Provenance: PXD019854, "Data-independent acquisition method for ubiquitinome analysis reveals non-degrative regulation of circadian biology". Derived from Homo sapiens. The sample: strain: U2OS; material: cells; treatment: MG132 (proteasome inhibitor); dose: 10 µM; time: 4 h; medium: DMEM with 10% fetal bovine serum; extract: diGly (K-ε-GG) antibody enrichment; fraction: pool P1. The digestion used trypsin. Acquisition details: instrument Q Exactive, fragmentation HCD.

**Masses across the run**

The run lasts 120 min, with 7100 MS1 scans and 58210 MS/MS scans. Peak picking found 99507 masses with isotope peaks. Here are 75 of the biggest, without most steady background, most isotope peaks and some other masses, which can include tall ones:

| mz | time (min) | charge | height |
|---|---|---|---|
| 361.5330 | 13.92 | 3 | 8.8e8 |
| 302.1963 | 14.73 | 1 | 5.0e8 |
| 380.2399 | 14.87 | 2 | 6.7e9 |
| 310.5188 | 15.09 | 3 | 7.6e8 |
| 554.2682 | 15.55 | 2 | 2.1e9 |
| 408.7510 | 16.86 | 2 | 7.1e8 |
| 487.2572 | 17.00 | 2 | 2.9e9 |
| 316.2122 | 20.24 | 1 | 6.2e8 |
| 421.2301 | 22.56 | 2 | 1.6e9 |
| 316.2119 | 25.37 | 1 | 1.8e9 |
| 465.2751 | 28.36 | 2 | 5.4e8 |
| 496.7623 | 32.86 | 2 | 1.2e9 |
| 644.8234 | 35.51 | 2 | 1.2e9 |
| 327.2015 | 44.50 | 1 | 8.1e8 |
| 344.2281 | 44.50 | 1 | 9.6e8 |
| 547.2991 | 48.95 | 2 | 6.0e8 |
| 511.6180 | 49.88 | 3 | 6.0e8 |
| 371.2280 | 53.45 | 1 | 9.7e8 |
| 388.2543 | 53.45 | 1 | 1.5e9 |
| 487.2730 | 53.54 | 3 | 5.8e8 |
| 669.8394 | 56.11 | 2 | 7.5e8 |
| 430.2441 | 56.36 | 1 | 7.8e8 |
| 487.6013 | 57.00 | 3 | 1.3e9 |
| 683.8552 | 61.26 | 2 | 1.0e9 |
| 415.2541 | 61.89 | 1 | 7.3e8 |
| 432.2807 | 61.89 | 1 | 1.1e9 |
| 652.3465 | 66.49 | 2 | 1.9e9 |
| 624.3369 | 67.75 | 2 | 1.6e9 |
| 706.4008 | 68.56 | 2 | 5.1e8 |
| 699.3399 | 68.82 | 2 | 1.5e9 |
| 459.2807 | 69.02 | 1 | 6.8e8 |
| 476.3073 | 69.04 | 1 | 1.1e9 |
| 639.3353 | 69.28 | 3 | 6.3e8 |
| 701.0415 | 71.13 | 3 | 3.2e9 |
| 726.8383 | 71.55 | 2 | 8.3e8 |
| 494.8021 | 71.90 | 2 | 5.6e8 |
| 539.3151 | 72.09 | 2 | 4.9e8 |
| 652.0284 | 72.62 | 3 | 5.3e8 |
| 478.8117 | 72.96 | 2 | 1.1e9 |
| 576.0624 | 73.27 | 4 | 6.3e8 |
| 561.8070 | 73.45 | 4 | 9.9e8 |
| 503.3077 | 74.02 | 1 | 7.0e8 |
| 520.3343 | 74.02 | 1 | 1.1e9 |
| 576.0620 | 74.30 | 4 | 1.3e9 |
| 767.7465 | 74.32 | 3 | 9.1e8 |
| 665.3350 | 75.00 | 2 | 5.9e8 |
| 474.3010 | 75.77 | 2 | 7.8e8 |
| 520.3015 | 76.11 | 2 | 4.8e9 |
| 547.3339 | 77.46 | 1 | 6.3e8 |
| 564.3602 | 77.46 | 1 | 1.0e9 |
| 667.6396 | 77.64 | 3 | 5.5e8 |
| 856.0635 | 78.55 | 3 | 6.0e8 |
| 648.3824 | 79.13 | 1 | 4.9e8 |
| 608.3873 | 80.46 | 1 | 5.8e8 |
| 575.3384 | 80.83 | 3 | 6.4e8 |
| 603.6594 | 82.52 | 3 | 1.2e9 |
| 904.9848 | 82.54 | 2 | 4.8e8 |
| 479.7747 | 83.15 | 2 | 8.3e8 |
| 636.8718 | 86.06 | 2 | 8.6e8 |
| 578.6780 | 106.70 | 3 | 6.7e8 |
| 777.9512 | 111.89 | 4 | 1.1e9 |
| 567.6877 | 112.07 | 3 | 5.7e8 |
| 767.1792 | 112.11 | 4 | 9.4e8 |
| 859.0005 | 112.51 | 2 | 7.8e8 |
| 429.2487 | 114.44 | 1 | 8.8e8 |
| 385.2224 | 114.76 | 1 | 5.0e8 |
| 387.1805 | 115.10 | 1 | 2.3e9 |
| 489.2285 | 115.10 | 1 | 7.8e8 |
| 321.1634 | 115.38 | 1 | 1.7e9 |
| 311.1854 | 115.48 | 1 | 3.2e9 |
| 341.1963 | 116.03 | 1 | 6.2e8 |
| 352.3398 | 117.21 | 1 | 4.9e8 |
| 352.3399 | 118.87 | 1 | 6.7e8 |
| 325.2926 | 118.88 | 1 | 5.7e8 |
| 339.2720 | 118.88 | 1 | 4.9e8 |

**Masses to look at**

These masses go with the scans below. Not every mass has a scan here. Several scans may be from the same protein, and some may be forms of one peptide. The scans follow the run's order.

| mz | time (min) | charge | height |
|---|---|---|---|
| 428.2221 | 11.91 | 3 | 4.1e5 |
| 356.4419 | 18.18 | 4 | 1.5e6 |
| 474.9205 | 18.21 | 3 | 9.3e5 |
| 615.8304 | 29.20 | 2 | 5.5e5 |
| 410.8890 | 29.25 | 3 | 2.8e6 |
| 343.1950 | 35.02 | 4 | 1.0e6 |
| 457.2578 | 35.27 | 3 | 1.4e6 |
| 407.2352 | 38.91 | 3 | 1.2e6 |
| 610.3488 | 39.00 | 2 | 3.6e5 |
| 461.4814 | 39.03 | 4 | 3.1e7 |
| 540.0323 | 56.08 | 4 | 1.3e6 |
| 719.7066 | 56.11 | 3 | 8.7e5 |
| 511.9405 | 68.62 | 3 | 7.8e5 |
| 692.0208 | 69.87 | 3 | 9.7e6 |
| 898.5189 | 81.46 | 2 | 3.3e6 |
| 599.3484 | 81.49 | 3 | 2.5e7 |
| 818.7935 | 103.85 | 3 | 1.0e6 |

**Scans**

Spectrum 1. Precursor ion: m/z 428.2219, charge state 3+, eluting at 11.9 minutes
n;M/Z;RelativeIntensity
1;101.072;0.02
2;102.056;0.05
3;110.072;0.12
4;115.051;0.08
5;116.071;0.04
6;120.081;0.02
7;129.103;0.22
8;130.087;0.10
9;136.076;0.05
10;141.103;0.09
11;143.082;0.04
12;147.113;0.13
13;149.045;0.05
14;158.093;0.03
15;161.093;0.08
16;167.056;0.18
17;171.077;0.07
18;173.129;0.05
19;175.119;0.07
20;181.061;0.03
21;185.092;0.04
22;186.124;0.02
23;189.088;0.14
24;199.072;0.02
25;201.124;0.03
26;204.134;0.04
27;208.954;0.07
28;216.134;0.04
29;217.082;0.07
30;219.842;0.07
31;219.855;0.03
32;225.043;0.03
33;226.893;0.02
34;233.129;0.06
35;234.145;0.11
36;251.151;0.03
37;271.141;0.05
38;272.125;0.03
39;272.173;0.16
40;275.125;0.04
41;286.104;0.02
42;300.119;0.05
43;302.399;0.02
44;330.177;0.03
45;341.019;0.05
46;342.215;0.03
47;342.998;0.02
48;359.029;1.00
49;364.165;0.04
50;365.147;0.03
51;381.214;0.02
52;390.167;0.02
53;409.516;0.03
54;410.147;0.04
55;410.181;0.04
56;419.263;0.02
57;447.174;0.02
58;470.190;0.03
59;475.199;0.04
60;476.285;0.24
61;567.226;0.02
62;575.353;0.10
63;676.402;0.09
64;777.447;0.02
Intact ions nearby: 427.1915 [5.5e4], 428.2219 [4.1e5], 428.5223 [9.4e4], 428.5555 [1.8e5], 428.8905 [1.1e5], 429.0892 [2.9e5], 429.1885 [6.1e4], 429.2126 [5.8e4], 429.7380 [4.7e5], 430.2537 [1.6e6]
Hits:
- TSESTTTVK[GG]SK | 99%
Fragment matches: y(1) (147.113), y(2) (234.145), y(3) (476.285), y(4) (575.353), y(5) (676.402), y(6) (777.447), b(2) (189.088), y(1)-H2O (129.103), y(1)-NH3 (130.087), y(2)-H2O (216.134), b(2)-H2O (171.077), b(3)-H2O (300.119), a(2) (161.093), E immonium (102.056)

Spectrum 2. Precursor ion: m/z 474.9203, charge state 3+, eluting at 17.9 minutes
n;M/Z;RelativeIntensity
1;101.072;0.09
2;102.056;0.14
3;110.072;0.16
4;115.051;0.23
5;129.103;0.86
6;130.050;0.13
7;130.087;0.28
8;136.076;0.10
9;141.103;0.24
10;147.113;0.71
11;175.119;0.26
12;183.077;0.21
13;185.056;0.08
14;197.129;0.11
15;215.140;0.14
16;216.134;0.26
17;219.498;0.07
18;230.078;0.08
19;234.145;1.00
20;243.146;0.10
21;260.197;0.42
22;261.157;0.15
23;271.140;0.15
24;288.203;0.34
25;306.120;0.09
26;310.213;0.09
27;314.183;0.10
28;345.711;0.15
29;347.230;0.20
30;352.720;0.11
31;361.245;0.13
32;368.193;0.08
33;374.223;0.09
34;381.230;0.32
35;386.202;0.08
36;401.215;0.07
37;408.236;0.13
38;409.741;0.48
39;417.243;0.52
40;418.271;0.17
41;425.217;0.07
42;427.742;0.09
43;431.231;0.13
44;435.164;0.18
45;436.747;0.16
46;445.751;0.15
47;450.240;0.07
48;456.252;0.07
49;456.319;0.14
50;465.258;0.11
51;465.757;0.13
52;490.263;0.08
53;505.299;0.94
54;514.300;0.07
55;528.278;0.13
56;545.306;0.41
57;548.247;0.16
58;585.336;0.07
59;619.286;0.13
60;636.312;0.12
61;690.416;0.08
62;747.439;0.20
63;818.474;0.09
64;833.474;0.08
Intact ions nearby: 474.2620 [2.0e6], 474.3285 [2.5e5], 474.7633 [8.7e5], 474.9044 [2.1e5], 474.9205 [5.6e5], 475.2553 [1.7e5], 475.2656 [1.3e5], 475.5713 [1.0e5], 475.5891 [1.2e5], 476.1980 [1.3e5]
Hits:
- QGHELAK[GG]QEIR | 99%
Fragment matches: y(1) (175.119), y(2) (288.203), y(3) (417.243), y(4) (545.306), b(6) (636.312), y(4)-NH3 (528.278), b(3)-NH3 (306.120), b(4)-NH3 (435.164), b(5)-NH3 (548.247), b(6)-NH3 (619.286), a(1) (101.072), E immonium (102.056), H immonium (110.072)

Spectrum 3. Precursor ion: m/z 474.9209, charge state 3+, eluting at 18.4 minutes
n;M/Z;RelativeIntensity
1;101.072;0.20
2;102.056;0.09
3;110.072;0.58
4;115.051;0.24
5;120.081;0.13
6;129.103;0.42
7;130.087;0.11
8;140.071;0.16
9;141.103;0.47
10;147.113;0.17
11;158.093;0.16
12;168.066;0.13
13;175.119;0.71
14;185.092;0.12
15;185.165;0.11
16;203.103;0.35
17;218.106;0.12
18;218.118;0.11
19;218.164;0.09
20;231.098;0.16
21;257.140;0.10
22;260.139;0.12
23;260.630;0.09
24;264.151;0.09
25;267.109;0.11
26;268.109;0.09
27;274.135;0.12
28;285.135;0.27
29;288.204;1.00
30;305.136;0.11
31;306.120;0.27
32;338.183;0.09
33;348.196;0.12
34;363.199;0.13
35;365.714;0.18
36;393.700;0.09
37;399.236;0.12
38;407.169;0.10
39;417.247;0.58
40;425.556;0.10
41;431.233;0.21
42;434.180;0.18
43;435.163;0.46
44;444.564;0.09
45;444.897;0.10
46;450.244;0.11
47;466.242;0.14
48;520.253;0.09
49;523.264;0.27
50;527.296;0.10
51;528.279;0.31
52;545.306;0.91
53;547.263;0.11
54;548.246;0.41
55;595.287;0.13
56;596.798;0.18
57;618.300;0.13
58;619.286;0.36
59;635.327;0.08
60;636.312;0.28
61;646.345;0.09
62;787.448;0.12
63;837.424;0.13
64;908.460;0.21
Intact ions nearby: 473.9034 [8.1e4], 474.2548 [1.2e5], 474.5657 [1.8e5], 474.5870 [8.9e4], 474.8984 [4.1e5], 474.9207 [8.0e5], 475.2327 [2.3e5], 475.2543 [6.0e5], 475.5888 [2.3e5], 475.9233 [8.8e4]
The same precursor as scan 2. The peaks in common include scan 2's b(6), y(1), y(2), y(3) and y(4).
Hits:
- QGHELAK[GG]QEIR | 99%
Fragment matches: y(1) (175.119), y(2) (288.204), y(3) (417.247), y(4) (545.306), y(5) (787.448), b(6) (636.312), y(3)-H2O (399.236), y(4)-H2O (527.296), y(4)-NH3 (528.279), y(4)-H2O²⁺ (264.151), b(3)-H2O (305.136), b(3)-NH3 (306.120), b(4)-H2O (434.180), b(4)-NH3 (435.163), b(5)-H2O (547.263), b(5)-NH3 (548.246), b(5)-H2O²⁺ (274.135), b(6)-H2O (618.300), b(6)-NH3 (619.286), a(1) (101.072), a(2) (158.093), internal HE (267.109), E immonium (102.056), H immonium (110.072)

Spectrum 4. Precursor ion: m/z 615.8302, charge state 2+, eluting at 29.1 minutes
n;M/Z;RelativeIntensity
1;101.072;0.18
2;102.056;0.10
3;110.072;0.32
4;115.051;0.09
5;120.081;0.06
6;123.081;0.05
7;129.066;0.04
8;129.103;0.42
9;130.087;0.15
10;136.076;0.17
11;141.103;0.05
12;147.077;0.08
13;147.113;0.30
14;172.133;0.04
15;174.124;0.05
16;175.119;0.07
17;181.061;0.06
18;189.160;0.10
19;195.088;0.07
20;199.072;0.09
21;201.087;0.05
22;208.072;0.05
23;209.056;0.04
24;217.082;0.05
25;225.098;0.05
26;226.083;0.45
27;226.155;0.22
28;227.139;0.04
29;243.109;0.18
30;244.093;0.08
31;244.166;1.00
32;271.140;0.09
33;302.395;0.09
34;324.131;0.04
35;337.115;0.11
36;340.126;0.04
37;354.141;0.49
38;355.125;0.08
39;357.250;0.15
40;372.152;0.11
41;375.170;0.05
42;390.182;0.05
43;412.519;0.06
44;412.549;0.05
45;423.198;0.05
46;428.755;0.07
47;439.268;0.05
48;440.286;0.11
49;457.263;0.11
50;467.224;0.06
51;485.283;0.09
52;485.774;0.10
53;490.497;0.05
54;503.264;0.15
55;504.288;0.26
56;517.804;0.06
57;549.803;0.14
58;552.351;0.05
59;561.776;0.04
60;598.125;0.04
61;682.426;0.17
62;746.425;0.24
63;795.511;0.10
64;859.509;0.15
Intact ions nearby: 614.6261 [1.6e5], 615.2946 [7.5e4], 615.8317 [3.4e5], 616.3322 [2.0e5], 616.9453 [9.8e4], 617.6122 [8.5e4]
Hits:
- ENQLK[GG]M[Oxidation]LPK | 99%
Fragment matches: y(1) (147.113), y(2) (244.166), y(3) (357.250), y(4) (504.288), y(5) (746.425), y(6) (859.509), b(2) (244.093), b(3) (372.152), y(1)-H2O (129.103), y(1)-NH3 (130.087), y(2)-H2O (226.155), y(2)-NH3 (227.139), y(4)-CH4SO (440.286), y(5)-CH4SO (682.426), y(6)-CH4SO (795.511), y(7)-NH3²⁺ (485.774), b(2)-H2O (226.083), b(3)-H2O (354.141), b(3)-NH3 (355.125), b(4)-H2O (467.224), a(1) (102.056), internal NQ (243.109), internal K[GG]M[Oxidation] (390.182), internal LK[GG]M[Oxidation] (503.264), Q immonium (101.072)

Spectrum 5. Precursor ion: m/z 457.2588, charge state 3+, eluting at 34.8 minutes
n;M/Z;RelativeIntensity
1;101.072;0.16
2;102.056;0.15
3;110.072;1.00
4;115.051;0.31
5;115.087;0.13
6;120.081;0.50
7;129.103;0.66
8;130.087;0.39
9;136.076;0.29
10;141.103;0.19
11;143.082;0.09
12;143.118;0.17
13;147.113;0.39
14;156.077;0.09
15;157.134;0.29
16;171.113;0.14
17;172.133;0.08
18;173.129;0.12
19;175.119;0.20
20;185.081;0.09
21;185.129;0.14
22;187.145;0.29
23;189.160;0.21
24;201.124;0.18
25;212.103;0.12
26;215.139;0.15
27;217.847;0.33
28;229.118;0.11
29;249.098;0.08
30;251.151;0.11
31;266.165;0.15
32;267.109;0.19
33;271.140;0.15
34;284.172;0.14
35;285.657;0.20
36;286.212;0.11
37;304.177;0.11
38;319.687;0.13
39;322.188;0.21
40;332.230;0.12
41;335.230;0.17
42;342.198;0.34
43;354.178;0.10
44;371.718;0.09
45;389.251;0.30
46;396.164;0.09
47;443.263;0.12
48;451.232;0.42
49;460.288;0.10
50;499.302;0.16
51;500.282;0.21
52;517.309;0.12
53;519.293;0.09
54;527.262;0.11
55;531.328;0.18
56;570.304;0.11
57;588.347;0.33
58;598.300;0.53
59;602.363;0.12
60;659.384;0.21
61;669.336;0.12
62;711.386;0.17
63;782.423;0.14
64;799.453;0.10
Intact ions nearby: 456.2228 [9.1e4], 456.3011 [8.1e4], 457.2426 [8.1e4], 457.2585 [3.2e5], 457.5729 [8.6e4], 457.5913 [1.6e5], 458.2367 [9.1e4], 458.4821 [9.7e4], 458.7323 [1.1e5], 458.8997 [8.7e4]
Hits:
- AIHEFLAAQK[GG]K | 99%
Fragment matches: y(1) (147.113), y(2) (389.251), y(3) (517.309), y(4) (588.347), y(5) (659.384), b(2) (185.129), b(3) (322.188), b(4) (451.232), b(5) (598.300), b(6) (711.386), b(7) (782.423), y(1)-H2O (129.103), y(1)-NH3 (130.087), y(3)-H2O (499.302), y(3)-NH3 (500.282), b(3)-H2O (304.177), a(2) (157.134), a(5) (570.304), internal AA-CO (115.087), internal AA (143.082), internal HE-H2O (249.098), internal IH (251.151), internal HE (267.109), internal AAQ (271.140), internal IHEF (527.262), Q immonium (101.072), E immonium (102.056), H immonium (110.072), F immonium (120.081)

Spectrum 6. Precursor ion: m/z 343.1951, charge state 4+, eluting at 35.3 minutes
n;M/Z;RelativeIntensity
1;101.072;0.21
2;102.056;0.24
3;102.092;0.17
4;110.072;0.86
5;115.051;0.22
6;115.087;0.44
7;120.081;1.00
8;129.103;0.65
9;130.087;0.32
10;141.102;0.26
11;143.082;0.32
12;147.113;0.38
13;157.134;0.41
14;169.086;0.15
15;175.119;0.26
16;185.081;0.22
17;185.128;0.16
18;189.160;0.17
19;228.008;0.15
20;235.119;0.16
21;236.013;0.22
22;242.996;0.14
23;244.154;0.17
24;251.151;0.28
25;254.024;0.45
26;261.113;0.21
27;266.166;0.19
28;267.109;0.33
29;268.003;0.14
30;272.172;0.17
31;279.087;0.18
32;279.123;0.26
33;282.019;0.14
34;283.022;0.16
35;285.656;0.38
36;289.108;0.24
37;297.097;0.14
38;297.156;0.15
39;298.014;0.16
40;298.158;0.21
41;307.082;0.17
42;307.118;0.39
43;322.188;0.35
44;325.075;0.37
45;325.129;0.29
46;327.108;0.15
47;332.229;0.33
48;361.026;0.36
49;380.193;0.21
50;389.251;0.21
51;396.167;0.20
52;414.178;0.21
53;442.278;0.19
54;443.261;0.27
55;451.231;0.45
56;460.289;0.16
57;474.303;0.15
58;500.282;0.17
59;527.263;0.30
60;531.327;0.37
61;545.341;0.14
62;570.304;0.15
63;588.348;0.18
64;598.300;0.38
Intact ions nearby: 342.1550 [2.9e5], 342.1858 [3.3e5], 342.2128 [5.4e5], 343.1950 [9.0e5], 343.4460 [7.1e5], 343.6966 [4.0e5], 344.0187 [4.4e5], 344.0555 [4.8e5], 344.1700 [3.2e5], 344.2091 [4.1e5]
Same neutral mass as scan 5, at another charge. Recurring here: scan 5's b(2), b(3), b(4), b(5), y(1), y(2) and y(4).
Hits:
- AIHEFLAAQK[GG]K | 99%
Fragment matches: y(1) (147.113), y(2) (389.251), y(4) (588.348), b(2) (185.128), b(3) (322.188), b(4) (451.231), b(5) (598.300), y(1)-H2O (129.103), y(1)-NH3 (130.087), y(3)-NH3 (500.282), a(2) (157.134), a(5) (570.304), internal IHE (380.193), internal HEF-H2O (396.167), internal HEF (414.178), internal IHEF (527.263), Q immonium (101.072), E immonium (102.056), H immonium (110.072), F immonium (120.081)

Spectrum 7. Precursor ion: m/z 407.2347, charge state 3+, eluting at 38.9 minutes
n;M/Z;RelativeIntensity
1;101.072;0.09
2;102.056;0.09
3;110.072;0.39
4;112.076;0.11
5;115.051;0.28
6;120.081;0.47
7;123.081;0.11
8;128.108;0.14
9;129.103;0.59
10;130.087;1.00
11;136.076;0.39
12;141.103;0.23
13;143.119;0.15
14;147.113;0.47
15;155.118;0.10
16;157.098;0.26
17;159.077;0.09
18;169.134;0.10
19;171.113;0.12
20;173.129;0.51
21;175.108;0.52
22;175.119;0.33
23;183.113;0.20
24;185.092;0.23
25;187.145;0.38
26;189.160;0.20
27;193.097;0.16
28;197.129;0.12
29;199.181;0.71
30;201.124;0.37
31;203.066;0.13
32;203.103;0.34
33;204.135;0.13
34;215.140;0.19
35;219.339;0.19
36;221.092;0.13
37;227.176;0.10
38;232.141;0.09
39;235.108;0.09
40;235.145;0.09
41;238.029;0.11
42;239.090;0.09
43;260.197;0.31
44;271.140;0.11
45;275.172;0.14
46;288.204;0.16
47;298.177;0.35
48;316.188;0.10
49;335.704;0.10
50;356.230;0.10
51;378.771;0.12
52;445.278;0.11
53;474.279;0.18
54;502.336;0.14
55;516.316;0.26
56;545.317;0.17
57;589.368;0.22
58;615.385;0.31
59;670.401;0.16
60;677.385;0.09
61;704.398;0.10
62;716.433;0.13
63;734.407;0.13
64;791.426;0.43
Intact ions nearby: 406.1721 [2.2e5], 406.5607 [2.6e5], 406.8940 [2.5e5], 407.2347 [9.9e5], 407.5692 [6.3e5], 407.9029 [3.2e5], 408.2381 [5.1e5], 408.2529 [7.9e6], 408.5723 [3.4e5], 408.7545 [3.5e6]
Hits:
- TTLISDSK[GG]LK | 99%
Fragment matches: y(1) (147.113), y(2) (260.197), y(3) (502.336), y(4) (589.368), y(5) (704.398), y(6) (791.426), b(2) (203.103), b(3) (316.188), y(1)-H2O (129.103), y(1)-NH3 (130.087), b(2)-H2O (185.092), b(3)-H2O (298.177), a(2) (175.108)

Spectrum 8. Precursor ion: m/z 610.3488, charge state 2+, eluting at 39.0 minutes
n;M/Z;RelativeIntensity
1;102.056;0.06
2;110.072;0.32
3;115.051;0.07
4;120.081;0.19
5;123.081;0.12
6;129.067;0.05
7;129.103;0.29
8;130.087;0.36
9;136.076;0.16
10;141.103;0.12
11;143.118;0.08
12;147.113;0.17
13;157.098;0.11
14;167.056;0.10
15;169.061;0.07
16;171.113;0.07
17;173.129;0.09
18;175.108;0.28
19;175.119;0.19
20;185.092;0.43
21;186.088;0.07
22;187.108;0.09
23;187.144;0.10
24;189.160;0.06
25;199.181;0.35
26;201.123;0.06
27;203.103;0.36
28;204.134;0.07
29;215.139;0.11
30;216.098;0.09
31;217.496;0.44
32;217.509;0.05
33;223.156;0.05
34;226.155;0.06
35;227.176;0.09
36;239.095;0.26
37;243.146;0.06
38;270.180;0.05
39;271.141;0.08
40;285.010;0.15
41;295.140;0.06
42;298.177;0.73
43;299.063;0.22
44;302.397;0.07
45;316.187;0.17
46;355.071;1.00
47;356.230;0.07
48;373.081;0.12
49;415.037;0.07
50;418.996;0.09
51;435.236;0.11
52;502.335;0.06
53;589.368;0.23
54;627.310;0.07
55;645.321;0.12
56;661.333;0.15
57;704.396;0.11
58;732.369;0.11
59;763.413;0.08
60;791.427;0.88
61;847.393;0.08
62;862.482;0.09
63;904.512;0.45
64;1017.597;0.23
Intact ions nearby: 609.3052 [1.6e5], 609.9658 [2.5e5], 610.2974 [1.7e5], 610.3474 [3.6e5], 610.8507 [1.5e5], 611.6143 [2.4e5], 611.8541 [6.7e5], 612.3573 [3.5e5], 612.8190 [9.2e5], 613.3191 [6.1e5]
The same neutral mass as scan 7, at another charge and at about the same time. Shared peaks include that scan's b(2), b(3), y(1), y(3), y(4), y(5) and y(6).
Hits:
- TTLISDSK[GG]LK | 99%
Fragment matches: y(1) (147.113), y(3) (502.335), y(4) (589.368), y(5) (704.396), y(6) (791.427), y(7) (904.512), y(8) (1017.597), b(2) (203.103), b(3) (316.187), y(1)-H2O (129.103), y(1)-NH3 (130.087), b(2)-H2O (185.092), b(3)-H2O (298.177), a(2) (175.108)

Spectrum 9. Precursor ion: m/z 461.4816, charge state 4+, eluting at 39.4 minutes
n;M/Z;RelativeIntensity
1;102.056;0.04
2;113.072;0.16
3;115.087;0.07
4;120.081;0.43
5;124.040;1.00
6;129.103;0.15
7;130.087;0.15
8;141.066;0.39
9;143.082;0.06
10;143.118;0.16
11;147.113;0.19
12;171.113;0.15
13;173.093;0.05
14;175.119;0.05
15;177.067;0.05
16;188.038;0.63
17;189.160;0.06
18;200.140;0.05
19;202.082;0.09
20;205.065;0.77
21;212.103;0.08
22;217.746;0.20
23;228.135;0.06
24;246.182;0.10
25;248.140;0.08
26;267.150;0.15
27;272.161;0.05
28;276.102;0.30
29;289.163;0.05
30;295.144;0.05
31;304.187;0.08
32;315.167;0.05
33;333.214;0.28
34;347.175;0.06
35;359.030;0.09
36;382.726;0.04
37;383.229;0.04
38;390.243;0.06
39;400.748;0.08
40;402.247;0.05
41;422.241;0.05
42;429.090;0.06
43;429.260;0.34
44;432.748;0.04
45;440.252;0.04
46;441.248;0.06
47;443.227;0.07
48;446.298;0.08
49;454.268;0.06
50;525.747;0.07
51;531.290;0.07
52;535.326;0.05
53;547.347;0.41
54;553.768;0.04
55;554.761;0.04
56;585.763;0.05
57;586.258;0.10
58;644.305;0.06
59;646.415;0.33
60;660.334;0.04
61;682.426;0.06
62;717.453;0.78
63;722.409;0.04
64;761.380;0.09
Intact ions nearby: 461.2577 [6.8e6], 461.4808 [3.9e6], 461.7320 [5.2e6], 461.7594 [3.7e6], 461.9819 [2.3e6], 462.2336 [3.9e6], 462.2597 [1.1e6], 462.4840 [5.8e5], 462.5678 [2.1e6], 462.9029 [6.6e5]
Hits: unidentified
Seems to contain ions of: GM[Oxidation]AVTISVK/2 at m/z 461.26, with y(1) (147.113), b(2) (205.065), y(2) (246.182), b(3) (276.102), y(3) (333.214), y(4) (446.298), y(5) (547.347), y(6) (646.415), y(7) (717.453)

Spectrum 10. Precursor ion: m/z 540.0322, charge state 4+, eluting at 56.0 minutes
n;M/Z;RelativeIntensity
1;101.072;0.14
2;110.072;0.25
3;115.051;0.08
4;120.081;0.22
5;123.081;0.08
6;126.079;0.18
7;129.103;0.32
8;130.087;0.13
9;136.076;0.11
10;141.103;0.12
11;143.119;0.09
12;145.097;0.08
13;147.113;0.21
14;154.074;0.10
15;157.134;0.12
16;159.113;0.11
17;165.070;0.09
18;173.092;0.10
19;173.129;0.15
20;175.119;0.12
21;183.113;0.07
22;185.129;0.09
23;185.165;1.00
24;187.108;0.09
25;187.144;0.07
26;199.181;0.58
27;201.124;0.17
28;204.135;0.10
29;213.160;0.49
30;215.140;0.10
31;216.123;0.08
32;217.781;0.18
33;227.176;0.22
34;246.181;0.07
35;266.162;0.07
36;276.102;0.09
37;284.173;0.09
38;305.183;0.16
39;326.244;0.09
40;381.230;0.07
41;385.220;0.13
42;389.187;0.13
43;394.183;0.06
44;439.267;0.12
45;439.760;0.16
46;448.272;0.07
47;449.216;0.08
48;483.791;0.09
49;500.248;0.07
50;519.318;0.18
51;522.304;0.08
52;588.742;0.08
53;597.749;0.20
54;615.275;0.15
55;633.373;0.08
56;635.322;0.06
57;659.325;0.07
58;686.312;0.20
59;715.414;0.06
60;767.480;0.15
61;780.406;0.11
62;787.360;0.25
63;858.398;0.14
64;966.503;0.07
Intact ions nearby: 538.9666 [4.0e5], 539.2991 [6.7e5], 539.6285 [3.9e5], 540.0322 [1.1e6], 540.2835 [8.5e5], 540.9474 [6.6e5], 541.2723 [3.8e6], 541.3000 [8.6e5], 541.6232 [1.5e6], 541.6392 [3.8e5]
Hits:
- LVLIEK[GG]SVDSTATADDTHK | 99%
Fragment matches: y(1) (147.113), y(2) (284.173), y(3) (385.220), y(4) (500.248), y(5) (615.275), y(6) (686.312), y(7) (787.360), y(7)²⁺ (394.183), y(8) (858.398), b(2) (213.160), b(3) (326.244), y(1)-H2O (129.103), y(1)-NH3 (130.087), y(2)-H2O (266.162), a(2) (185.165), H immonium (110.072)

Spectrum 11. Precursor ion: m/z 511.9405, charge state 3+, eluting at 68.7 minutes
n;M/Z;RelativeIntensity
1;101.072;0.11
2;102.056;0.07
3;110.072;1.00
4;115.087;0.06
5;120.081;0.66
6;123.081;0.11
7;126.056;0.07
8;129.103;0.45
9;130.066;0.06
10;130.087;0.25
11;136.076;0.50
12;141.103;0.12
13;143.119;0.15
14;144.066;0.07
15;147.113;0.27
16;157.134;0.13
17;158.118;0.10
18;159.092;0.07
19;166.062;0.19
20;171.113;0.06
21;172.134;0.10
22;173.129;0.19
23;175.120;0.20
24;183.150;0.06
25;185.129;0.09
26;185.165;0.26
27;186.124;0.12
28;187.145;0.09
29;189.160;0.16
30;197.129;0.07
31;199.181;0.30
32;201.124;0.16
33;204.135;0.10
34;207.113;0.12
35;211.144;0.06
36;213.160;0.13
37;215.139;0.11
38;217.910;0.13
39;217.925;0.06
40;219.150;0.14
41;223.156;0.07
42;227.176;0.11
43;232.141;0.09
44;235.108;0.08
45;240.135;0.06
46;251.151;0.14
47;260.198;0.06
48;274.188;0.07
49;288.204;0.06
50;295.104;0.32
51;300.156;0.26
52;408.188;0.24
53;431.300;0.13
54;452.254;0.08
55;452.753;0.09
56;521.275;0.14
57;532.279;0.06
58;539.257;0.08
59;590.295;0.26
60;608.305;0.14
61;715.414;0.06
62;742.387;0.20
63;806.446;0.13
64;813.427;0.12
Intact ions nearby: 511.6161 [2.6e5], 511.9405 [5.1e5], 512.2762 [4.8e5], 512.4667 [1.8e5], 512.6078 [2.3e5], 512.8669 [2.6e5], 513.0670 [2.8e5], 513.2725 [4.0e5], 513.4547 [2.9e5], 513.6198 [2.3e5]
Hits: unassigned

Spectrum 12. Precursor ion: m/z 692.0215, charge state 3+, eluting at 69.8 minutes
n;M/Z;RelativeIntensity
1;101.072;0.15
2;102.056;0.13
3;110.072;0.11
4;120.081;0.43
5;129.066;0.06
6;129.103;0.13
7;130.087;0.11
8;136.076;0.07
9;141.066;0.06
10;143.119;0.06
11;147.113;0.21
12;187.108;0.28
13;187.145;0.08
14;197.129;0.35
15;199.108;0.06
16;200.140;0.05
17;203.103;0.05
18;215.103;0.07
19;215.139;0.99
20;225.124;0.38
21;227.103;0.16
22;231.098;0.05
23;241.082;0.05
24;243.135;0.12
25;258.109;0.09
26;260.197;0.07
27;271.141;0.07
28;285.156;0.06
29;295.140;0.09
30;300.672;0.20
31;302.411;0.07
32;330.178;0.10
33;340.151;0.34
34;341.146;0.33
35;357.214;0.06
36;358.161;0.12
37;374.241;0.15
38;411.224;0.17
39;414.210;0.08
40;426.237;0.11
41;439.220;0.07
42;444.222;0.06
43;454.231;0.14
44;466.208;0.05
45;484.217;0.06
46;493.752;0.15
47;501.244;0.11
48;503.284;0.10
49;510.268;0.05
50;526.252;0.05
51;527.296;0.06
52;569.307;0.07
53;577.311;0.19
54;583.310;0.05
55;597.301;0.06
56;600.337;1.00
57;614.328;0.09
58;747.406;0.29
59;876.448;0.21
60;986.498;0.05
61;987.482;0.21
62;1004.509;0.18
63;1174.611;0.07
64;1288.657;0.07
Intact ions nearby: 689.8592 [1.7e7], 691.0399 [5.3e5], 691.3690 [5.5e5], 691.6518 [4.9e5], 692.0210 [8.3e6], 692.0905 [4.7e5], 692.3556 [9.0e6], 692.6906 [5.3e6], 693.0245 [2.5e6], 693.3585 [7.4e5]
Hits:
- ELDVSK[GG]NGIQEFPENIK | 99%
Fragment matches: y(1) (147.113), y(2) (260.197), y(3) (374.241), y(4) (503.284), y(5) (600.337), y(5)²⁺ (300.672), y(6) (747.406), y(7) (876.448), y(8) (1004.509), y(10) (1174.611), y(11) (1288.657), b(2) (243.135), b(3) (358.161), y(1)-H2O (129.103), y(1)-NH3 (130.087), y(3)-NH3 (357.214), y(5)-NH3 (583.310), y(8)-H2O (986.498), y(8)-NH3 (987.482), y(8)-H2O²⁺ (493.752), b(2)-H2O (225.124), b(3)-H2O (340.151), b(4)-H2O (439.220), b(5)-H2O (526.252), a(1) (102.056), a(2) (215.139), internal VS (187.108), internal PE-CO (199.108), internal DV (215.103), internal PE (227.103), internal QE (258.109), internal NGI (285.156), internal SK[GG] (330.178), internal PEN (341.146), internal K[GG]NG (414.210), internal SK[GG]N (444.222), internal PENI (454.231), internal SK[GG]NG (501.244), internal K[GG]NGI (527.296), Q immonium (101.072), F immonium (120.081)

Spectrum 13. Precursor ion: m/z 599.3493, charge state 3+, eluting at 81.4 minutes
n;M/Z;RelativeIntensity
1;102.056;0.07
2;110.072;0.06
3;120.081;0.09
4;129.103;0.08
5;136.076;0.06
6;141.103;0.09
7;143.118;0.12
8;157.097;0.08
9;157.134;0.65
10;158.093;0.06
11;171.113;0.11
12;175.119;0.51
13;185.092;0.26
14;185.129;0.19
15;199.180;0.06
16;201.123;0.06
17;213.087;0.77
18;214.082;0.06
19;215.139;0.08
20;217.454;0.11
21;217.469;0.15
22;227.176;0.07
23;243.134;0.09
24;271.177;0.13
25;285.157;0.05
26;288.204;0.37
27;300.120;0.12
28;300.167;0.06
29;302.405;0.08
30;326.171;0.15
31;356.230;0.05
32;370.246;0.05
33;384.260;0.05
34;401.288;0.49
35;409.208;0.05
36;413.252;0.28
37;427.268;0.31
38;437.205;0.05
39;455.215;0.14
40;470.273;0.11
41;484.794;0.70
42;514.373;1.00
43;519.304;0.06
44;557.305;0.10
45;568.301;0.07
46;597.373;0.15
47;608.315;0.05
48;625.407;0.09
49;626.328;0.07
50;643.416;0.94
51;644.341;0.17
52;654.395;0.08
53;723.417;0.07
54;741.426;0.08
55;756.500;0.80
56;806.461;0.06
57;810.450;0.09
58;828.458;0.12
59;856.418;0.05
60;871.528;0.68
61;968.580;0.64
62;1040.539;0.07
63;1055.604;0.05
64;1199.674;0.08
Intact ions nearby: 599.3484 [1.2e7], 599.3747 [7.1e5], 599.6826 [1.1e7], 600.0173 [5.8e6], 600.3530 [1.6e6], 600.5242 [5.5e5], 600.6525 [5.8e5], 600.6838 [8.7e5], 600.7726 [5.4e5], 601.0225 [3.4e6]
Hits:
- ALK[GG]GLGSSPDLELLLR | 99%
Fragment matches: y(1) (175.119), y(2) (288.204), y(3) (401.288), y(4) (514.373), y(5) (643.416), y(6) (756.500), y(7) (871.528), y(8) (968.580), y(8)²⁺ (484.794), y(9) (1055.604), y(11) (1199.674), y(14)²⁺ (806.461), b(2) (185.129), b(3) (427.268), b(5) (597.373), b(6) (654.395), b(7) (741.426), b(8) (828.458), b(10) (1040.539), y(1)-NH3 (158.093), y(2)-NH3 (271.177), y(3)-NH3 (384.260), y(5)-H2O (625.407), y(9)-H2O²⁺ (519.304), b(7)-H2O (723.417), b(8)-H2O (810.450), a(2) (157.134), internal GL-CO (143.118), internal SP-CO (157.097), internal GL (171.113), internal SP (185.092), internal LL-CO (199.180), internal PD (213.087), internal LE-CO (215.139), internal LL (227.176), internal LE (243.134), internal SPD (300.120), internal K[GG]G (300.167), internal PDL (326.171), internal LK[GG] (356.230), internal LK[GG]G (413.252), internal PDLE (455.215), internal K[GG]GLG (470.273), internal PDLEL (568.301), E immonium (102.056)

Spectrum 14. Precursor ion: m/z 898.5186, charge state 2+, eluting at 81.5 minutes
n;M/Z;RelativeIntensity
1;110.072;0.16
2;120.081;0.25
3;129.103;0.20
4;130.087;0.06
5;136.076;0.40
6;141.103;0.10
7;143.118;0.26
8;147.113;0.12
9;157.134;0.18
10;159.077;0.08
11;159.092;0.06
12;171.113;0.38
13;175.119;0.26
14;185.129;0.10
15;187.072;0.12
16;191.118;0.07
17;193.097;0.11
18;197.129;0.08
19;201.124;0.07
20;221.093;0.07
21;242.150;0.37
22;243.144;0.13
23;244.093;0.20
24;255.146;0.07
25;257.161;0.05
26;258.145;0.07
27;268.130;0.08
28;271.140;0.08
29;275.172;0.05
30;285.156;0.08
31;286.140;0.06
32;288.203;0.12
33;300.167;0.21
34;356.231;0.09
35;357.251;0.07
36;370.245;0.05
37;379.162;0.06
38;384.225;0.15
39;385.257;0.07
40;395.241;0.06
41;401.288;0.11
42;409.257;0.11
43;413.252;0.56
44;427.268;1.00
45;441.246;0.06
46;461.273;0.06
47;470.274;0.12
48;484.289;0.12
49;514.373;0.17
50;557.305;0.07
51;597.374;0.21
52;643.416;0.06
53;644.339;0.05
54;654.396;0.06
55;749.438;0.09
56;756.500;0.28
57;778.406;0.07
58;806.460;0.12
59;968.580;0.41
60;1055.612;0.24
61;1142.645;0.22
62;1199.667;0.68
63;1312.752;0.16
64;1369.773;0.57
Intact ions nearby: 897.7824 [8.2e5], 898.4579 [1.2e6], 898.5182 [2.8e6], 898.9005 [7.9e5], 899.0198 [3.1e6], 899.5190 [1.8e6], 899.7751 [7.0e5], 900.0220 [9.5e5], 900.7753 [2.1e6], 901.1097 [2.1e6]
Same neutral mass as scan 13, in a different charge state and at about the same time. Recurring here: scan 13's y(3), y(4), y(5), y(6), y(8), y(9), y(11) and y(14)²⁺.
Hits:
- ALK[GG]GLGSSPDLELLLR | 99%
Fragment matches: y(1) (175.119), y(2) (288.203), y(3) (401.288), y(4) (514.373), y(5) (643.416), y(6) (756.500), y(8) (968.580), y(9) (1055.612), y(10) (1142.645), y(11) (1199.667), y(12) (1312.752), y(13) (1369.773), y(14)²⁺ (806.460), b(2) (185.129), b(3) (427.268), b(4) (484.289), b(5) (597.374), b(6) (654.396), b(3)-H2O (409.257), a(2) (157.134), internal GL-CO (143.118), internal GL (171.113), internal LGS (258.145), internal K[GG]G (300.167), internal LK[GG] (356.231), internal LK[GG]G (413.252), internal K[GG]GLG (470.274)

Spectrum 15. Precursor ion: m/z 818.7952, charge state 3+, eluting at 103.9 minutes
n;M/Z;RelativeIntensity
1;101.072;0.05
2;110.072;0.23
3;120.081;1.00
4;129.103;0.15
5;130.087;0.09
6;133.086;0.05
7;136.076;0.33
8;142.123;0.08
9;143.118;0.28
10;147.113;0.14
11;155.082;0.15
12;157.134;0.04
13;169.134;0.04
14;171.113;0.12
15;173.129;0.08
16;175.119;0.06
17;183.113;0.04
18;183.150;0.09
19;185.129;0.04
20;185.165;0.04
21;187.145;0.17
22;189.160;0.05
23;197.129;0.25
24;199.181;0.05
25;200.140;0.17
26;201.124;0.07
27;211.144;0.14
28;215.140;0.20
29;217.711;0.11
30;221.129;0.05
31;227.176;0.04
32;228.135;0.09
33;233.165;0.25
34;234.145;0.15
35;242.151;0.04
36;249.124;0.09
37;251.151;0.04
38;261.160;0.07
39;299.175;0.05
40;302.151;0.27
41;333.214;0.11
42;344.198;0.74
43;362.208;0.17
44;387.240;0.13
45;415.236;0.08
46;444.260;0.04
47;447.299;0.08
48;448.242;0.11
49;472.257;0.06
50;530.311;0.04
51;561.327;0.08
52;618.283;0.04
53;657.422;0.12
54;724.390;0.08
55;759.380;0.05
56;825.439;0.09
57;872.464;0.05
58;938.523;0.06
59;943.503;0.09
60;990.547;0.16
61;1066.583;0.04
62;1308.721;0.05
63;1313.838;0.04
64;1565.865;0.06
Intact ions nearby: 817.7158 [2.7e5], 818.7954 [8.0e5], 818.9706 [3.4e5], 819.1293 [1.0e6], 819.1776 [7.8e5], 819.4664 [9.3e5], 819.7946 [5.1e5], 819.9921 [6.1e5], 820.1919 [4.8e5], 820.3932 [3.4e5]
Hits:
- LTFIPGFIGSLK[GG]QLTYLDVSK | 99%
Fragment matches: y(1) (147.113), y(2) (234.145), y(3) (333.214), y(4) (448.242), y(5) (561.327), y(6) (724.390), y(7) (825.439), y(8) (938.523), y(9) (1066.583), y(10) (1308.721), y(13) (1565.865), y(17)²⁺ (990.547), b(2) (215.140), b(3) (362.208), y(1)-H2O (129.103), y(1)-NH3 (130.087), b(2)-H2O (197.129), b(3)-H2O (344.198), a(2) (187.145), internal IG-CO (143.118), internal PG (155.082), internal IG (171.113), internal SL-CO (173.129), internal SL-H2O (183.113), internal IP-CO (183.150), internal SL (201.124), internal IP (211.144), internal TF-CO (221.129), internal FI-CO (233.165), internal QL (242.151), internal TF (249.124), internal FI (261.160), internal PGF (302.151), internal FIPG (415.236), internal PGFIG (472.257), Q immonium (101.072), F immonium (120.081), Y immonium (136.076)

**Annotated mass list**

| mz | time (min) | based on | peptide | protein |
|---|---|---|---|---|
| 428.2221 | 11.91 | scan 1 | TSESTTTVK[GG]SK | ERBIN |
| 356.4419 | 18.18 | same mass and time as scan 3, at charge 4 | QGHELAK[GG]QEIR | ERBIN |
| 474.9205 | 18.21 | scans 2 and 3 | QGHELAK[GG]QEIR | ERBIN |
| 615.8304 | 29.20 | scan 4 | ENQLK[GG]M[Oxidation]LPK | ERBIN |
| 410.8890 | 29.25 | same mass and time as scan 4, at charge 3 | ENQLK[GG]M[Oxidation]LPK | ERBIN |
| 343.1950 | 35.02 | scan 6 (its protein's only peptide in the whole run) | AIHEFLAAQK[GG]K | BOD1 (rests on one peptide) |
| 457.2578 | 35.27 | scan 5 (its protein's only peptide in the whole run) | AIHEFLAAQK[GG]K | BOD1 (rests on one peptide) |
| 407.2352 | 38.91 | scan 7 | TTLISDSK[GG]LK | GOLGA4 |
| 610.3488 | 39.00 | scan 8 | TTLISDSK[GG]LK | GOLGA4 |
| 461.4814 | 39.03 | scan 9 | not assigned | - |
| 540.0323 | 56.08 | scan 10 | LVLIEK[GG]SVDSTATADDTHK | ERBIN |
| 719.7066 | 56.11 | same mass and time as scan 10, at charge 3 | LVLIEK[GG]SVDSTATADDTHK | ERBIN |
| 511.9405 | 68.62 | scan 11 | not assigned | - |
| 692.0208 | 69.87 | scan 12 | ELDVSK[GG]NGIQEFPENIK | ERBIN |
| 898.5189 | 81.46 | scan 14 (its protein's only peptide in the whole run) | ALK[GG]GLGSSPDLELLLR | SLC35C2 (rests on one peptide) |
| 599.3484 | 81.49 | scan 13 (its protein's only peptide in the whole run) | ALK[GG]GLGSSPDLELLLR | SLC35C2 (rests on one peptide) |
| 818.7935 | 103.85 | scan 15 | LTFIPGFIGSLK[GG]QLTYLDVSK | ERBIN |

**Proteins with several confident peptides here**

- Scans 1, 2, 3, 4, 10, 12 and 15: 6 peptides of Erbin (ERBIN, Q96RT1). These scans cover residues 96-112, 170-178, 219-239, 535-545, 741-759 and 1313-1323 of its 1412 residues.